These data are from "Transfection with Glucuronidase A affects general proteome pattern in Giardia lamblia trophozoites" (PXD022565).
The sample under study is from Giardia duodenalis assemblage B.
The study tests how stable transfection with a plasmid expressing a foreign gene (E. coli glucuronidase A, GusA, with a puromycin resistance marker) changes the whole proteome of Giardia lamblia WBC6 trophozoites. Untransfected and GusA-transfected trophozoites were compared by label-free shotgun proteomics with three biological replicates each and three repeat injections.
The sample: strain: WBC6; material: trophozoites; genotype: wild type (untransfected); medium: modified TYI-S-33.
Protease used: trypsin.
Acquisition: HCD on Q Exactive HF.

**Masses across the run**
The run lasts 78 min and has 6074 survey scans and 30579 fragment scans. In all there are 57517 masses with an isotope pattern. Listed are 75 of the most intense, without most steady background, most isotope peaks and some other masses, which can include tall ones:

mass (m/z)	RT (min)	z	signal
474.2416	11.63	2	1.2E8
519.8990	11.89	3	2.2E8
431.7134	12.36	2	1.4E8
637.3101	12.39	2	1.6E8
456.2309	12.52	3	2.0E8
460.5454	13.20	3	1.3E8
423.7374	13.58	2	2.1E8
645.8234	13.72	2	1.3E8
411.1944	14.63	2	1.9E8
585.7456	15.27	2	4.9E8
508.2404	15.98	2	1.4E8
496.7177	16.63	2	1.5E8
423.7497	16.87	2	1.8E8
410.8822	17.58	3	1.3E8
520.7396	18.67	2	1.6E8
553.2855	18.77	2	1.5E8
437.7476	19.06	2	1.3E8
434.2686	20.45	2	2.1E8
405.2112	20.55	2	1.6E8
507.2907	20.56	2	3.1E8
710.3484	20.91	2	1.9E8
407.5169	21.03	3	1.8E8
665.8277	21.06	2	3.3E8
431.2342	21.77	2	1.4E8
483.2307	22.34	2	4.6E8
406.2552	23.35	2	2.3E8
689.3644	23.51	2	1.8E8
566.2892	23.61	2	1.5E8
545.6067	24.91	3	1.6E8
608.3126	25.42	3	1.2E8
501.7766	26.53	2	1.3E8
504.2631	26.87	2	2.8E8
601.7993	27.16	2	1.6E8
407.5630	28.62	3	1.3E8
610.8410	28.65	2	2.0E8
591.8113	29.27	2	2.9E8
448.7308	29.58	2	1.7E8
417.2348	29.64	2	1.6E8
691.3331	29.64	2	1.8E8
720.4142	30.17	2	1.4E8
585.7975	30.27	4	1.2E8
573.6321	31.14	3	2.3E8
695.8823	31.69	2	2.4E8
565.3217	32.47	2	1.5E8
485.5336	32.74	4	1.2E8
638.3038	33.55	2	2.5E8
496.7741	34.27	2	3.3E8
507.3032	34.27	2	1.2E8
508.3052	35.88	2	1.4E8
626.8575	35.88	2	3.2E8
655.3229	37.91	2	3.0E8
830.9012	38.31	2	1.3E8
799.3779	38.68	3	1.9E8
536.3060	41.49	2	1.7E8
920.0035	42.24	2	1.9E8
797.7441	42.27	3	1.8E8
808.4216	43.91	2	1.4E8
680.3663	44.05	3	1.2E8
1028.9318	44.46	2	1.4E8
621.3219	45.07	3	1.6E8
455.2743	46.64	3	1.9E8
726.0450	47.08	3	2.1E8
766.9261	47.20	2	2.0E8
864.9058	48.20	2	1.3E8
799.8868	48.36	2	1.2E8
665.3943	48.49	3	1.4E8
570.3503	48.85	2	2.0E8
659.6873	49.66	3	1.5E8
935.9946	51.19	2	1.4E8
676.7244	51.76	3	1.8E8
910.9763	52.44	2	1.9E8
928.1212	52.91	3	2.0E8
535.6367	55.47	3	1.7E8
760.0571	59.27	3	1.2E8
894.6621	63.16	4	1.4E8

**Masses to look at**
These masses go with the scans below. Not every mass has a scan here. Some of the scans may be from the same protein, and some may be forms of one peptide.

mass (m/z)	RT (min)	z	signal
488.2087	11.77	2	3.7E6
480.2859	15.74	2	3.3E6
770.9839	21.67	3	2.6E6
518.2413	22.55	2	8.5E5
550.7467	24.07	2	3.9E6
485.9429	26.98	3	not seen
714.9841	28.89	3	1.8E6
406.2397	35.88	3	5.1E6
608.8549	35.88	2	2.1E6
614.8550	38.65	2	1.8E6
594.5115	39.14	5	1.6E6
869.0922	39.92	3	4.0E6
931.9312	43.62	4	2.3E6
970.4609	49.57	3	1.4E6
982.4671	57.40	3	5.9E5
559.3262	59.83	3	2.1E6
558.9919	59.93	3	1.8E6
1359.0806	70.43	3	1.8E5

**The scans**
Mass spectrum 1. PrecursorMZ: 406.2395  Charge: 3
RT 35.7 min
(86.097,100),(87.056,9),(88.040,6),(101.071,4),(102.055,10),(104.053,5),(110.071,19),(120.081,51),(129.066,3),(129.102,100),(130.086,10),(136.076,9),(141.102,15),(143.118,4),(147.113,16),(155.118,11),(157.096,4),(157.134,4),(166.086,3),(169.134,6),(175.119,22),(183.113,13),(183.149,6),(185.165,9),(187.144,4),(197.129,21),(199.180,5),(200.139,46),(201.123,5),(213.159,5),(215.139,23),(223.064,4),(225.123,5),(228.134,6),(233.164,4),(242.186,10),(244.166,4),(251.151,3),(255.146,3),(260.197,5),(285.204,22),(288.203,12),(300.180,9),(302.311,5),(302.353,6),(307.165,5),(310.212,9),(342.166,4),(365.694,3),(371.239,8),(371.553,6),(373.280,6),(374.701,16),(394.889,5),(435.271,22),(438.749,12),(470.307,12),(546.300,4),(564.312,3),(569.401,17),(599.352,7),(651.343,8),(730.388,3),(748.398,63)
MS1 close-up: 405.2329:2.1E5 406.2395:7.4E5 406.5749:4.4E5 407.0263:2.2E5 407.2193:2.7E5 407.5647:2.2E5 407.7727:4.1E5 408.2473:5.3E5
First choice: NILKPSEFLR (secure)
Protein: HesB domain-containing protein (QR46_0831, A0A132NYG8)
Labelled peaks: 86.097 is imm(L/I) | 87.056 is a1 | 102.055 is imm(E) | 120.081 is imm(F) | 175.119 is y1 | 200.139 is a2 | 228.134 is b2 | 242.186 is internal LK | 288.203 is y2 | 365.694 is y6-H2O²⁺ | 374.701 is y6²⁺ | 435.271 is y3 | 438.749 is y7²⁺ | 546.300 is y4-H2O | 564.312 is y4 | 651.343 is y5 | 730.388 is y6-H2O | 748.398 is y6

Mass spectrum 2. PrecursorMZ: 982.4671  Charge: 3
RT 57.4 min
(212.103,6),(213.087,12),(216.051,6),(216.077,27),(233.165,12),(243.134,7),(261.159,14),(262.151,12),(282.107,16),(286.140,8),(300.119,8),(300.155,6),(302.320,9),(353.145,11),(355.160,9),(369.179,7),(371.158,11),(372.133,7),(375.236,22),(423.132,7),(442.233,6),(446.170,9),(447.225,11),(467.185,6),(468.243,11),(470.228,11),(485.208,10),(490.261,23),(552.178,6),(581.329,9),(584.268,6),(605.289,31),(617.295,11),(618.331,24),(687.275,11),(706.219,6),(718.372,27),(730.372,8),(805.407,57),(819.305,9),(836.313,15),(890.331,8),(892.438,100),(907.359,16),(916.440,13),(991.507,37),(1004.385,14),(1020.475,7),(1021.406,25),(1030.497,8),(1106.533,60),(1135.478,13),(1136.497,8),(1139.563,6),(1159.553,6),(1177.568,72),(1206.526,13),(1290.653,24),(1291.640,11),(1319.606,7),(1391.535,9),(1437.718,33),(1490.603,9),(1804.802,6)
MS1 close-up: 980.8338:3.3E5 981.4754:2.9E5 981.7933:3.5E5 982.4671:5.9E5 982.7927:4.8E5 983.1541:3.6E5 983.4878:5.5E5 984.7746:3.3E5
First choice: DGIC[+57.0215]IPVGDVIPN[+0.9840]C[+57.0215]ILAGDETDPTC[+57.0215]IK picked at isotope +2 (probable)
Labelled peaks: 286.140 is b3 | 446.170 is b4 | 618.331 is y5 | 1135.478 is y10 | 1139.563 is b11 | 1206.526 is y11 | 1319.606 is y12 | 1804.802 is y16

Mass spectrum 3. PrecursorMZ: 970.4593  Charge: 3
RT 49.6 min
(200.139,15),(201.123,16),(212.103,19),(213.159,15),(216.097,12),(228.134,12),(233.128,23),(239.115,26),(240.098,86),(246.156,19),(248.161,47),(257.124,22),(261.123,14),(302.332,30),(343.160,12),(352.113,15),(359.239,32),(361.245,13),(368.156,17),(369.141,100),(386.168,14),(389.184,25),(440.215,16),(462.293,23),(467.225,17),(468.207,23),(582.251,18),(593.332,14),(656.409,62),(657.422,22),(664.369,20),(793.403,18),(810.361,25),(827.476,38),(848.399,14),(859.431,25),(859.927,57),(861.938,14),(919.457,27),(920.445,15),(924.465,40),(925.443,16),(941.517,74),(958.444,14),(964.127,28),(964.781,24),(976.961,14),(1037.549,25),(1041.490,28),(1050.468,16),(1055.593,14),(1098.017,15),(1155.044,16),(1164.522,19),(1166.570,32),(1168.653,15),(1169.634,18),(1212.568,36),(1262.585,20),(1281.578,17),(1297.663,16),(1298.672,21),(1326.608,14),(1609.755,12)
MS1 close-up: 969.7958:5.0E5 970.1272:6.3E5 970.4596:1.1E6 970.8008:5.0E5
First choice: QQEVDNLEDDLSNNKEIMEAMTITK picked at isotope +1 (secure)
Labelled peaks: 200.139 is internal NL-CO | 201.123 is internal LS | 228.134 is internal NL | 239.115 is b2-H2O | 240.098 is b2-NH3 | 248.161 is y2 | 257.124 is b2 | 343.160 is internal DNL | 361.245 is y3 | 368.156 is b3-H2O | 369.141 is b3-NH3 | 386.168 is b3 | 462.293 is y4 | 467.225 is b4-H2O | 468.207 is b4-NH3 | 582.251 is b5-H2O | 593.332 is y5 | 664.369 is y6 | 793.403 is y7 | 810.361 is b7-NH3 | 861.938 is y15²⁺ | 919.457 is y16²⁺ | 924.465 is y8 | 964.127 is precursor-H2O³⁺ | 976.961 is y17²⁺ | 1037.549 is y9 | 1041.490 is y18²⁺ | 1098.017 is y19²⁺ | 1155.044 is y20²⁺ | 1166.570 is y10 | 1212.568 is y21²⁺ | 1281.578 is b11-H2O | 1326.608 is y23²⁺

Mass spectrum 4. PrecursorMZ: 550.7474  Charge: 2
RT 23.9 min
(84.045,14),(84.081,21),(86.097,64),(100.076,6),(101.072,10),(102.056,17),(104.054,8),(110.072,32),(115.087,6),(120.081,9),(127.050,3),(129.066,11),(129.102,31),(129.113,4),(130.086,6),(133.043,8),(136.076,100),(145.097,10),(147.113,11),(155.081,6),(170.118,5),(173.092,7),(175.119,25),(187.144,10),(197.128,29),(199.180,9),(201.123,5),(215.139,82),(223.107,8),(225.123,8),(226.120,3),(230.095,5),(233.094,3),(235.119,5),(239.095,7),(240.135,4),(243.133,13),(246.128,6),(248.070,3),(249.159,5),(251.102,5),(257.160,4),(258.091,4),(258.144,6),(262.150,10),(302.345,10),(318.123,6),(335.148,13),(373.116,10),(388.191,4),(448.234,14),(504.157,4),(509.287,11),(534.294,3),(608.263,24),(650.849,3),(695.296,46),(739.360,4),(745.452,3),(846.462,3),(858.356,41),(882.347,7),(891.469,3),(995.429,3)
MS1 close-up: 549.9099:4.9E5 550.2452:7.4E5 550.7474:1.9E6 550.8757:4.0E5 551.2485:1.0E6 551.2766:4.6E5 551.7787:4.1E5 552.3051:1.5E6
First choice: EIYSC[+57.0215]IC[+57.0215]R (secure)
Labelled peaks: 84.045 is imm(E-H2O) | 86.097 is imm(L/I) | 102.056 is a1 | 129.113 is imm(R) | 133.043 is imm(C(cam)) | 136.076 is imm(Y) | 175.119 is y1 | 215.139 is a2 | 223.107 is internal YS-CO | 225.123 is b2-H2O | 243.133 is b2 | 248.070 is internal SC[+57.0215] | 251.102 is internal YS | 318.123 is y2-NH3 | 335.148 is y2 | 388.191 is b3-H2O | 448.234 is y3 | 608.263 is y4 | 695.296 is y5 | 858.356 is y6

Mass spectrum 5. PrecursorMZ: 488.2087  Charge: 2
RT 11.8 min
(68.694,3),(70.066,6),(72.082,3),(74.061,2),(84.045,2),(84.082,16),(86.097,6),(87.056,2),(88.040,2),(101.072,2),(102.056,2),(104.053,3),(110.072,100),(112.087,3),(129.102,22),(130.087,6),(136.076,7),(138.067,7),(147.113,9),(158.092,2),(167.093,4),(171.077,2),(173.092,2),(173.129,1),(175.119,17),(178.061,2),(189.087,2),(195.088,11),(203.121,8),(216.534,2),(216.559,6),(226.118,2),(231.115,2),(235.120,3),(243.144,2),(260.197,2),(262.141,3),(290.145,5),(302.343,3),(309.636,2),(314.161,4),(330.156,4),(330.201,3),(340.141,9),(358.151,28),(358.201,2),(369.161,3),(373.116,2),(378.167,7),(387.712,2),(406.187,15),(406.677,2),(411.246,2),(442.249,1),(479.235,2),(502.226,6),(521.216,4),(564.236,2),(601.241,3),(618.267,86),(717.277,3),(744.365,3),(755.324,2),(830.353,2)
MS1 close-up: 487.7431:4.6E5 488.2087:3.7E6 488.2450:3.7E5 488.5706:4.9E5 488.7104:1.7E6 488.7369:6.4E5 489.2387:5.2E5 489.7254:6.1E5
First choice: YGHPDC[+57.0215]AR (secure)
Labelled peaks: 70.066 is imm(P) | 88.040 is imm(D) | 110.072 is imm(H) | 112.087 is imm(R-NH3) | 136.076 is imm(Y) | 158.092 is y1-NH3 | 167.093 is internal GH-CO | 175.119 is y1 | 195.088 is internal GH | 235.120 is internal HP | 309.636 is y5²⁺ | 330.156 is a3 | 340.141 is b3-H2O | 358.151 is b3 | 369.161 is y6-H2O²⁺ | 373.116 is internal PDC[+57.0215] | 378.167 is y6²⁺ | 406.187 is y3 | 406.677 is y7²⁺ | 521.216 is y4 | 601.241 is y5-NH3 | 618.267 is y5 | 755.324 is y6

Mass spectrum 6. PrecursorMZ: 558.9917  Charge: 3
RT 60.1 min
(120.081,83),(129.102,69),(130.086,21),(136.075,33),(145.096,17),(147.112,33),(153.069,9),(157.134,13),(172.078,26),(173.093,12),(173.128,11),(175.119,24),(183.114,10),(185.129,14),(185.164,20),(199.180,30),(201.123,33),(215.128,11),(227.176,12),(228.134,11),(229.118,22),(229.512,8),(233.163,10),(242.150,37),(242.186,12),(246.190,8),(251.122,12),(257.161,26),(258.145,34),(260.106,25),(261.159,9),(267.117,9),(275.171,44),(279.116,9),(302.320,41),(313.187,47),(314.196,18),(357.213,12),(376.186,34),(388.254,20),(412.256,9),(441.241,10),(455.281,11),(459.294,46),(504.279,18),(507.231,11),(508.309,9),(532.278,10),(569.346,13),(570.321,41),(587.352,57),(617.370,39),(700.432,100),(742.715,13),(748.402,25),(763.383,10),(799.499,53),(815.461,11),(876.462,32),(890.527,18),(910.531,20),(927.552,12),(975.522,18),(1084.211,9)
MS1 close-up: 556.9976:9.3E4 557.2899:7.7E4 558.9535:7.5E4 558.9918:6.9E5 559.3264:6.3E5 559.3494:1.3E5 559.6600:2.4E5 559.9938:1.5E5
First choice: LKDLFMQVLQAIQK (secure)
Labelled peaks: 120.081 is imm(F) | 129.102 is y1-H2O | 130.086 is y1-NH3 | 147.112 is y1 | 157.134 is internal AI-CO | 185.129 is internal AI | 201.123 is internal DL-CO | 228.134 is internal QV | 229.118 is internal DL | 233.163 is internal LF-CO | 242.150 is internal LQ | 242.186 is b2 | 251.122 is internal FM-CO | 257.161 is y2-H2O | 258.145 is y2-NH3 | 260.106 is internal MQ | 261.159 is internal LF | 275.171 is y2 | 279.116 is internal FM | 313.187 is internal LQA | 357.213 is b3 | 376.186 is internal DLF | 388.254 is y3 | 412.256 is internal VLQA | 441.241 is internal QAIQ | 459.294 is y4 | 504.279 is internal KDLF | 570.321 is y5-NH3 | 587.352 is y5 | 617.370 is b5 | 700.432 is y6 | 748.402 is b6 | 799.499 is y7 | 876.462 is b7 | 910.531 is y8-NH3 | 927.552 is y8 | 975.522 is b8

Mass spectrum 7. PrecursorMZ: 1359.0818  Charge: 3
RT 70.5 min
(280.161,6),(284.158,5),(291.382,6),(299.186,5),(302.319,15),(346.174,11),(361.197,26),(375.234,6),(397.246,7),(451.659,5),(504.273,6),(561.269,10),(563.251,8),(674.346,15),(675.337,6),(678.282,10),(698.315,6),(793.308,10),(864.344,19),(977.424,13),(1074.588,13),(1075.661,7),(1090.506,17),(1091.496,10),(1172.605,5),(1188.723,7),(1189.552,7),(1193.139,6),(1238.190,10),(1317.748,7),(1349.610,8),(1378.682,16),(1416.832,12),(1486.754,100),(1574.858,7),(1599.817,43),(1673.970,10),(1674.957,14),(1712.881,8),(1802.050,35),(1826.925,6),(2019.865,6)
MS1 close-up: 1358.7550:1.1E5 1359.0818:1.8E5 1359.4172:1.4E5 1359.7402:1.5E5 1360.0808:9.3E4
First choice: VTTLLSLPHIIEVTGVQPFTTNILPTVVLLADDSDWR picked at isotope +1 (probable)
Labelled peaks: 284.158 is b3-H2O | 346.174 is internal PFT | 361.197 is y2 | 397.246 is b4-H2O | 563.251 is y4 | 674.346 is internal PFTTNI | 678.282 is y5 | 793.308 is y6 | 864.344 is y7 | 977.424 is y8 | 1075.661 is b10 | 1090.506 is y9 | 1188.723 is b11 | 1238.190 is b23²⁺ | 1317.748 is b12 | 1416.832 is b13 | 1486.754 is y13 | 1599.817 is y14 | 1673.970 is b16 | 1712.881 is y15 | 1802.050 is b17 | 1826.925 is y16

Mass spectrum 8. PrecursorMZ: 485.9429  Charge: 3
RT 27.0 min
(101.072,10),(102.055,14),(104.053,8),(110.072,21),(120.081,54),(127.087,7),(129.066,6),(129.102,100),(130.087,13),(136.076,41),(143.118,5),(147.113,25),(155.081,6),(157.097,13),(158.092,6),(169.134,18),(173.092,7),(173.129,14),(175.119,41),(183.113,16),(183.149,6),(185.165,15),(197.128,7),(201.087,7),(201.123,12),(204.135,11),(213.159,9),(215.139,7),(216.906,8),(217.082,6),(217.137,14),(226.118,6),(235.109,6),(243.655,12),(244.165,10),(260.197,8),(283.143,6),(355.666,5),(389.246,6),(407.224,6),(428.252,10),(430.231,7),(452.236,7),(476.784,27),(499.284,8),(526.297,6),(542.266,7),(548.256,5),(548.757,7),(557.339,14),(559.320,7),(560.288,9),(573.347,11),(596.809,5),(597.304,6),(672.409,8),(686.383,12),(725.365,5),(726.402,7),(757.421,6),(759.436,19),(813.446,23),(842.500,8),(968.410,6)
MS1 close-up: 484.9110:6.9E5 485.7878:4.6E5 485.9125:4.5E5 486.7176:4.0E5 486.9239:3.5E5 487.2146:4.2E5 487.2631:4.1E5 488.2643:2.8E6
First choice: KVAEAISAEAPTIR (probable)
Labelled peaks: 102.055 is imm(E) | 158.092 is y1-NH3 | 175.119 is y1 | 243.655 is y4²⁺ | 389.246 is y3 | 428.252 is b4 | 499.284 is b5 | 557.339 is y5 | 686.383 is y6 | 757.421 is y7

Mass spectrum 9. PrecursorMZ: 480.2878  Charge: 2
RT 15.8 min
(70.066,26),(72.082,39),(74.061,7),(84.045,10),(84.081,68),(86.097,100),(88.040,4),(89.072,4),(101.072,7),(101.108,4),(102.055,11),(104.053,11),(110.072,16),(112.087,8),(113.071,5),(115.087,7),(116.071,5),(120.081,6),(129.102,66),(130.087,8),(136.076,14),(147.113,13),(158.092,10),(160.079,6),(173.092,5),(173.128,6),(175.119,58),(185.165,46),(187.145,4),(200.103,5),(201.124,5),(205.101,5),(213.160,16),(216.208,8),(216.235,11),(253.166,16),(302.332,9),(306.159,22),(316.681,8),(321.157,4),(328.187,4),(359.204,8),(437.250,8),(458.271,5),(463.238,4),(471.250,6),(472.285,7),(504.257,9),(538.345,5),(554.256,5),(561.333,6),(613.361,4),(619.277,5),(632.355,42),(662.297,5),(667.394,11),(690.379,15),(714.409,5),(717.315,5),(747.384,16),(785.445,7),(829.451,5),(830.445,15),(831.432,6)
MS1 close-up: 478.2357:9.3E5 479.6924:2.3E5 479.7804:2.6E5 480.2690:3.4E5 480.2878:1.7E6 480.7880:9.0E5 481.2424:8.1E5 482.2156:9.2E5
First choice: LRETLTAR (probable)
Labelled peaks: 74.061 is imm(T) | 84.045 is imm(E-H2O) | 86.097 is imm(L/I) | 102.055 is imm(E) | 112.087 is imm(R-NH3) | 158.092 is y1-NH3 | 175.119 is y1 | 253.166 is b2-NH3 | 561.333 is y5 | 613.361 is b5 | 690.379 is y6 | 714.409 is b6 | 785.445 is b7 | 829.451 is y7-NH3

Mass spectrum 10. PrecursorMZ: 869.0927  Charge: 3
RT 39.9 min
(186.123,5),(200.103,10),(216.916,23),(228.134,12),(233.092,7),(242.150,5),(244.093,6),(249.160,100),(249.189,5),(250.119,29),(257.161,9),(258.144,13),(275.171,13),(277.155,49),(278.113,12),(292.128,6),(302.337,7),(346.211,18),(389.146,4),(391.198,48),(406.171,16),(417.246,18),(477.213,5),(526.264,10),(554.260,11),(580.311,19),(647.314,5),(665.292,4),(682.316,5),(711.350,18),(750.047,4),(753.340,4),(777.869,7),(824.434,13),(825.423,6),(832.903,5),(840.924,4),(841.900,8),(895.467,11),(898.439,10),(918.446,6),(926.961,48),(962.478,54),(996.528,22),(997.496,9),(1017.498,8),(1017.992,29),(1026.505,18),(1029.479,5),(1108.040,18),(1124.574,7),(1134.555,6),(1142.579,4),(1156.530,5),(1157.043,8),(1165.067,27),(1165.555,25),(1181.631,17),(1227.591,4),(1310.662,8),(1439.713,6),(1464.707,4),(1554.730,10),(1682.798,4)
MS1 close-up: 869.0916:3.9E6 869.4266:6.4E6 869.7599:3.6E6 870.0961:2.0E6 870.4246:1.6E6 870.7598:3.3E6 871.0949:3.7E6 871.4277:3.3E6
First choice: YLNYQAGLQDEEGKTALMYAAQK (secure)
Labelled peaks: 186.123 is internal GK | 200.103 is internal QA | 228.134 is internal LN | 242.150 is internal LQ | 244.093 is internal QD | 249.160 is a2 | 250.119 is internal NY-CO | 257.161 is y2-H2O | 258.144 is y2-NH3 | 275.171 is y2 | 277.155 is b2 | 278.113 is internal NY | 292.128 is internal YQ | 346.211 is y3 | 391.198 is b3 | 406.171 is internal NYQ | 417.246 is y4 | 526.264 is a4 | 554.260 is b4 | 580.311 is y5 | 665.292 is b5-NH3 | 682.316 is b5 | 711.350 is y6 | 777.869 is y14²⁺ | 824.434 is y7 | 832.903 is y15-H2O²⁺ | 841.900 is y15²⁺ | 895.467 is y8 | 898.439 is y16²⁺ | 918.446 is y17-NH3²⁺ | 926.961 is y17²⁺ | 962.478 is y18²⁺ | 996.528 is y9 | 1017.498 is y19-H2O²⁺ | 1017.992 is y19-NH3²⁺ | 1026.505 is y19²⁺ | 1108.040 is y20²⁺ | 1156.530 is y21-NH3²⁺ | 1157.043 is b21-H2O²⁺ | 1165.067 is y21²⁺ | 1181.631 is y11 | 1310.662 is y12 | 1439.713 is y13 | 1554.730 is y14 | 1682.798 is y15

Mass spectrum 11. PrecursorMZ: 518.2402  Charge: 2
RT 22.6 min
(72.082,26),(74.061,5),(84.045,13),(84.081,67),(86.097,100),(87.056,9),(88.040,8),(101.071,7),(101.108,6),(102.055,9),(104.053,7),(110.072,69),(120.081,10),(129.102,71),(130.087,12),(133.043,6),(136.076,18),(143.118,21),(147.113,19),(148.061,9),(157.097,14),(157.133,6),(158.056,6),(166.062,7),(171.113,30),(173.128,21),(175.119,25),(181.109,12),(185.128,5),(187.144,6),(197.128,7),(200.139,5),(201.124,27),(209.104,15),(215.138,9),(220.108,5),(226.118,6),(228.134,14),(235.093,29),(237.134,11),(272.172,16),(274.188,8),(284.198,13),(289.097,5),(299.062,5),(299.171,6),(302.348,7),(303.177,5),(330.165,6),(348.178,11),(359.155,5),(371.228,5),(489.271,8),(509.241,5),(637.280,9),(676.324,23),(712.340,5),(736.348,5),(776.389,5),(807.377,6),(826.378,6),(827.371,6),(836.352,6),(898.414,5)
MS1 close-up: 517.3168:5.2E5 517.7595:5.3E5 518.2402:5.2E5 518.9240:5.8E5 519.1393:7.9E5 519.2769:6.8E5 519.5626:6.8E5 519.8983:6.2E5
First choice: unassigned

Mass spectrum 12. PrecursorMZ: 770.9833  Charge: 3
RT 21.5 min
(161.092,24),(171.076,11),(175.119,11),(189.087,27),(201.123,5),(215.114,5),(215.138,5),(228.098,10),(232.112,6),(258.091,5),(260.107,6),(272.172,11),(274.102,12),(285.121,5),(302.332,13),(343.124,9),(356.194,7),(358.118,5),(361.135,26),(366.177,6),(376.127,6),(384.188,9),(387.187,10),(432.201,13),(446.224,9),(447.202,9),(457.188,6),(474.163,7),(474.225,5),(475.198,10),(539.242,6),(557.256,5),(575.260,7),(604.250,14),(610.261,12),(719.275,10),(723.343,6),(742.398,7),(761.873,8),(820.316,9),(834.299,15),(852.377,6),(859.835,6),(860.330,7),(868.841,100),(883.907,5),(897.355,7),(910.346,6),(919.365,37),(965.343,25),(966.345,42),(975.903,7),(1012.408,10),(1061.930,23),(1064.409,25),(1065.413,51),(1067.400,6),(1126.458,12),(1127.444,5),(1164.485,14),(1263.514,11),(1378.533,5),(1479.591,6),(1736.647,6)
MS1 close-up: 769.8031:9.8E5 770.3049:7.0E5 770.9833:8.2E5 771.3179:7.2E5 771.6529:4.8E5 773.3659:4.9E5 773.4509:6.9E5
First choice: STGDITPC[+57.0215]TDHNC[+57.0215]EIC[+57.0215]STSR (secure)
Labelled peaks: 161.092 is a2 | 171.076 is b2-H2O | 175.119 is y1 | 189.087 is b2 | 215.138 is internal IT | 228.098 is b3-H2O | 258.091 is internal PC[+57.0215] | 274.102 is internal TGD | 343.124 is b4-H2O | 361.135 is b4 | 387.187 is internal TGDI | 446.224 is a5 | 474.163 is internal PC[+57.0215]TD | 474.225 is b5 | 557.256 is b6-H2O | 575.260 is b6 | 610.261 is y5 | 723.343 is y6 | 820.316 is y13²⁺ | 852.377 is y7 | 859.835 is y14-H2O²⁺ | 860.330 is y14-NH3²⁺ | 868.841 is y14²⁺ | 919.365 is y15²⁺ | 975.903 is y16²⁺ | 1012.408 is y8 | 1061.930 is y18²⁺ | 1126.458 is y9 | 1263.514 is y10 | 1378.533 is y11 | 1479.591 is y12
Looks chimeric with: AGSC[+57.0215]VVMDDGDC[+57.0215]PR (2+, m/z 769.80): 272.172 is y2 | 376.127 is b4 | 432.201 is y3 | 475.198 is b5 | 604.250 is y5 | 719.275 is y6 | 834.299 is y7 | 965.343 is y8 | 1064.409 is y9

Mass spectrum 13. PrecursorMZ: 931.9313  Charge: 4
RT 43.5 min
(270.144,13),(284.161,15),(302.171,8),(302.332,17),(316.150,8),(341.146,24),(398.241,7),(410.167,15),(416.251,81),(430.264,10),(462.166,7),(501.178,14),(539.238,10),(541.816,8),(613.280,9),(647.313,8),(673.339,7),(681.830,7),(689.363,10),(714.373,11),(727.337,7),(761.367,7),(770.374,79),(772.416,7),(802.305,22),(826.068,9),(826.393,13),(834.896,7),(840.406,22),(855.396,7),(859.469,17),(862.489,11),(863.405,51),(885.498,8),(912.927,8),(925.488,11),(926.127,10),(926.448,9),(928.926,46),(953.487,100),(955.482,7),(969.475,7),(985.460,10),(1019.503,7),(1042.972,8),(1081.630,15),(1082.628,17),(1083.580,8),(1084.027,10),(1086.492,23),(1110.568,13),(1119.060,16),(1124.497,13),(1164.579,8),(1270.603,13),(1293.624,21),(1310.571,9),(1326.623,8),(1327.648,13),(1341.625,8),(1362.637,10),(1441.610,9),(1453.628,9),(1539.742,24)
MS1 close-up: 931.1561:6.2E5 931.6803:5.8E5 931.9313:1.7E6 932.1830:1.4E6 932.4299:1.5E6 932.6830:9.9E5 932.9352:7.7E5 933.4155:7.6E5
First choice: STLIGAHC[+57.0215]IPNEC[+57.0215]VSDIMGEPTAC[+57.0215]GGHGIC[+57.0215]IPATK picked at isotope +1 (secure)
Labelled peaks: 270.144 is internal PTA | 284.161 is b3-H2O | 302.171 is b3 | 316.150 is internal SDI | 341.146 is internal PNE | 398.241 is y4-H2O | 416.251 is y4 | 462.166 is internal C[+57.0215]VSD | 501.178 is internal PNEC[+57.0215] | 647.313 is b12²⁺ | 689.363 is y6 | 727.337 is b13²⁺ | 761.367 is y15-H2O²⁺ | 770.374 is y15²⁺ | 834.896 is y16²⁺ | 840.406 is b8 | 859.469 is y8 | 863.405 is y17²⁺ | 925.488 is a9 | 928.926 is y18²⁺ | 953.487 is b9 | 985.460 is y19²⁺ | 1042.972 is y20²⁺ | 1086.492 is y21²⁺ | 1110.568 is y11 | 1164.579 is b11 | 1270.603 is y12 | 1293.624 is b12 | 1341.625 is y13 | 1539.742 is y15

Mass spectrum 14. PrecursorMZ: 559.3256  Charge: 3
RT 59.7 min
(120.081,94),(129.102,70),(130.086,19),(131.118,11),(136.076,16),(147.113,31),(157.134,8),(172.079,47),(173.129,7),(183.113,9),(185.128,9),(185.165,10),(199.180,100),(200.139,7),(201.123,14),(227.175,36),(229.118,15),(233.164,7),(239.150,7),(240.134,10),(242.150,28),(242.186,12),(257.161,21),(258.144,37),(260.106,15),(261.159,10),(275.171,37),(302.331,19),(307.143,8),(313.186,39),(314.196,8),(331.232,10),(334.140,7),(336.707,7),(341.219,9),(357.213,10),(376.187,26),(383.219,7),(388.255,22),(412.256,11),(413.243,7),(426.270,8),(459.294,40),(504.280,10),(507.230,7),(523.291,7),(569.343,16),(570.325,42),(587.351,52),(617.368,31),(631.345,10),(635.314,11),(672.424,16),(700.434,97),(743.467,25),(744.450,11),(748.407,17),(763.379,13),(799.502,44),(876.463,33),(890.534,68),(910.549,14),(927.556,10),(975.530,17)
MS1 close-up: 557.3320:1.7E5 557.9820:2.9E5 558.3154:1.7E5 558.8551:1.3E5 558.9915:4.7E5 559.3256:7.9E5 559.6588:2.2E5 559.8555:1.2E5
First choice: LKDLFMQVLQAIQK picked at isotope +1 (secure)
Labelled peaks: 120.081 is imm(F) | 129.102 is y1-H2O | 130.086 is y1-NH3 | 147.113 is y1 | 157.134 is internal AI-CO | 185.128 is internal AI | 201.123 is internal DL-CO | 229.118 is internal DL | 233.164 is internal LF-CO | 242.150 is internal LQ | 242.186 is b2 | 257.161 is y2-H2O | 258.144 is y2-NH3 | 260.106 is internal MQ | 261.159 is internal LF | 275.171 is y2 | 313.186 is internal LQA | 341.219 is internal QVL | 357.213 is b3 | 376.187 is internal DLF | 388.255 is y3 | 412.256 is internal VLQA | 426.270 is internal LQAI | 459.294 is y4 | 504.280 is internal KDLF | 507.230 is internal DLFM | 570.325 is y5-NH3 | 587.351 is y5 | 617.368 is b5 | 700.434 is y6 | 748.407 is b6 | 799.502 is y7 | 876.463 is b7 | 927.556 is y8 | 975.530 is b8

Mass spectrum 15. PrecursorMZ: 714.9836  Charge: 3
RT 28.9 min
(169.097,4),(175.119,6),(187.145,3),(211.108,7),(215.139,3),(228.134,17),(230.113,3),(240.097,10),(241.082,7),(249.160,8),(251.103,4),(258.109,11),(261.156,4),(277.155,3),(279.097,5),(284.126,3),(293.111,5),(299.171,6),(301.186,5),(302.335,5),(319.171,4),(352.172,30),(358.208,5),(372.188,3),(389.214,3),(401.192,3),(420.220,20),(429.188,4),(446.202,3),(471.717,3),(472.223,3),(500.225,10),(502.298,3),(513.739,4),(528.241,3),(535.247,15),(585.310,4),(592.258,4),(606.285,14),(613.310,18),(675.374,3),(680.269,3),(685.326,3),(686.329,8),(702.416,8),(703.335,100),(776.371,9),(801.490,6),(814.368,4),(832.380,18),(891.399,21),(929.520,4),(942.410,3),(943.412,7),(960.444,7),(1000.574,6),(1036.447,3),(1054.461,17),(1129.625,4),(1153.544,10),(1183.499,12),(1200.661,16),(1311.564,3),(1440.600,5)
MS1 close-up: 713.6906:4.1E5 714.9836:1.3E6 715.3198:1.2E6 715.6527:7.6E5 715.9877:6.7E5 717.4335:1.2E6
First choice: FSGHAIYDYEQEPADTSGR (secure)
Labelled peaks: 169.097 is internal PA | 175.119 is y1 | 230.113 is internal EQ-CO | 240.097 is internal EQ-H2O | 249.160 is internal IY-CO | 251.103 is internal YD-CO | 258.109 is internal EQ | 277.155 is internal IY | 279.097 is internal YD | 284.126 is internal PAD | 293.111 is internal YE | 319.171 is y3 | 352.172 is y7²⁺ | 401.192 is a4 | 420.220 is y4 | 429.188 is b4 | 446.202 is b8²⁺ | 471.717 is y9-H2O²⁺ | 472.223 is y9-H2O²⁺ isotope | 500.225 is b5 | 535.247 is y5 | 585.310 is a6 | 592.258 is b10²⁺ | 606.285 is y6 | 613.310 is b6 | 685.326 is y7-H2O | 703.335 is y7 | 776.371 is b7 | 814.368 is y8-H2O | 832.380 is y8 | 891.399 is b8 | 943.412 is y9-NH3 | 960.444 is y9 | 1036.447 is b9-H2O | 1054.461 is b9 | 1183.499 is b10 | 1311.564 is b11 | 1440.600 is b12

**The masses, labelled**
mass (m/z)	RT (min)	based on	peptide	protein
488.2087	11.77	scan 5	YGHPDC[+57.0215]AR	-
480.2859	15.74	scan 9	LRETLTAR	-
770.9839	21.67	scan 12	STGDITPC[+57.0215]TDHNC[+57.0215]EIC[+57.0215]STSR	-
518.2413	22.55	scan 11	unassigned	-
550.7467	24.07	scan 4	EIYSC[+57.0215]IC[+57.0215]R	-
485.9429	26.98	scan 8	KVAEAISAEAPTIR	-
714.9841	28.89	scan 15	FSGHAIYDYEQEPADTSGR	-
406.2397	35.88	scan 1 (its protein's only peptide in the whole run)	NILKPSEFLR	HesB domain-containing protein (A0A132NYG8) (rests on one peptide)
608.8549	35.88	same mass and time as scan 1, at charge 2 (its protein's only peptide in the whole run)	NILKPSEFLR	HesB domain-containing protein (A0A132NYG8) (rests on one peptide)
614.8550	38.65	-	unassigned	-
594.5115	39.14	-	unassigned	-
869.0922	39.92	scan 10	YLNYQAGLQDEEGKTALMYAAQK	-
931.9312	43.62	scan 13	STLIGAHC[+57.0215]IPNEC[+57.0215]VSDIMGEPTAC[+57.0215]GGHGIC[+57.0215]IPATK picked at isotope +1	-
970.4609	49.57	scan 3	QQEVDNLEDDLSNNKEIMEAMTITK picked at isotope +1	-
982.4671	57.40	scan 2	DGIC[+57.0215]IPVGDVIPN[+0.9840]C[+57.0215]ILAGDETDPTC[+57.0215]IK picked at isotope +2	-
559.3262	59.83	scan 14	LKDLFMQVLQAIQK picked at isotope +1	-
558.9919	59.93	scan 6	LKDLFMQVLQAIQK	-
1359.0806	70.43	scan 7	VTTLLSLPHIIEVTGVQPFTTNILPTVVLLADDSDWR picked at isotope +1	-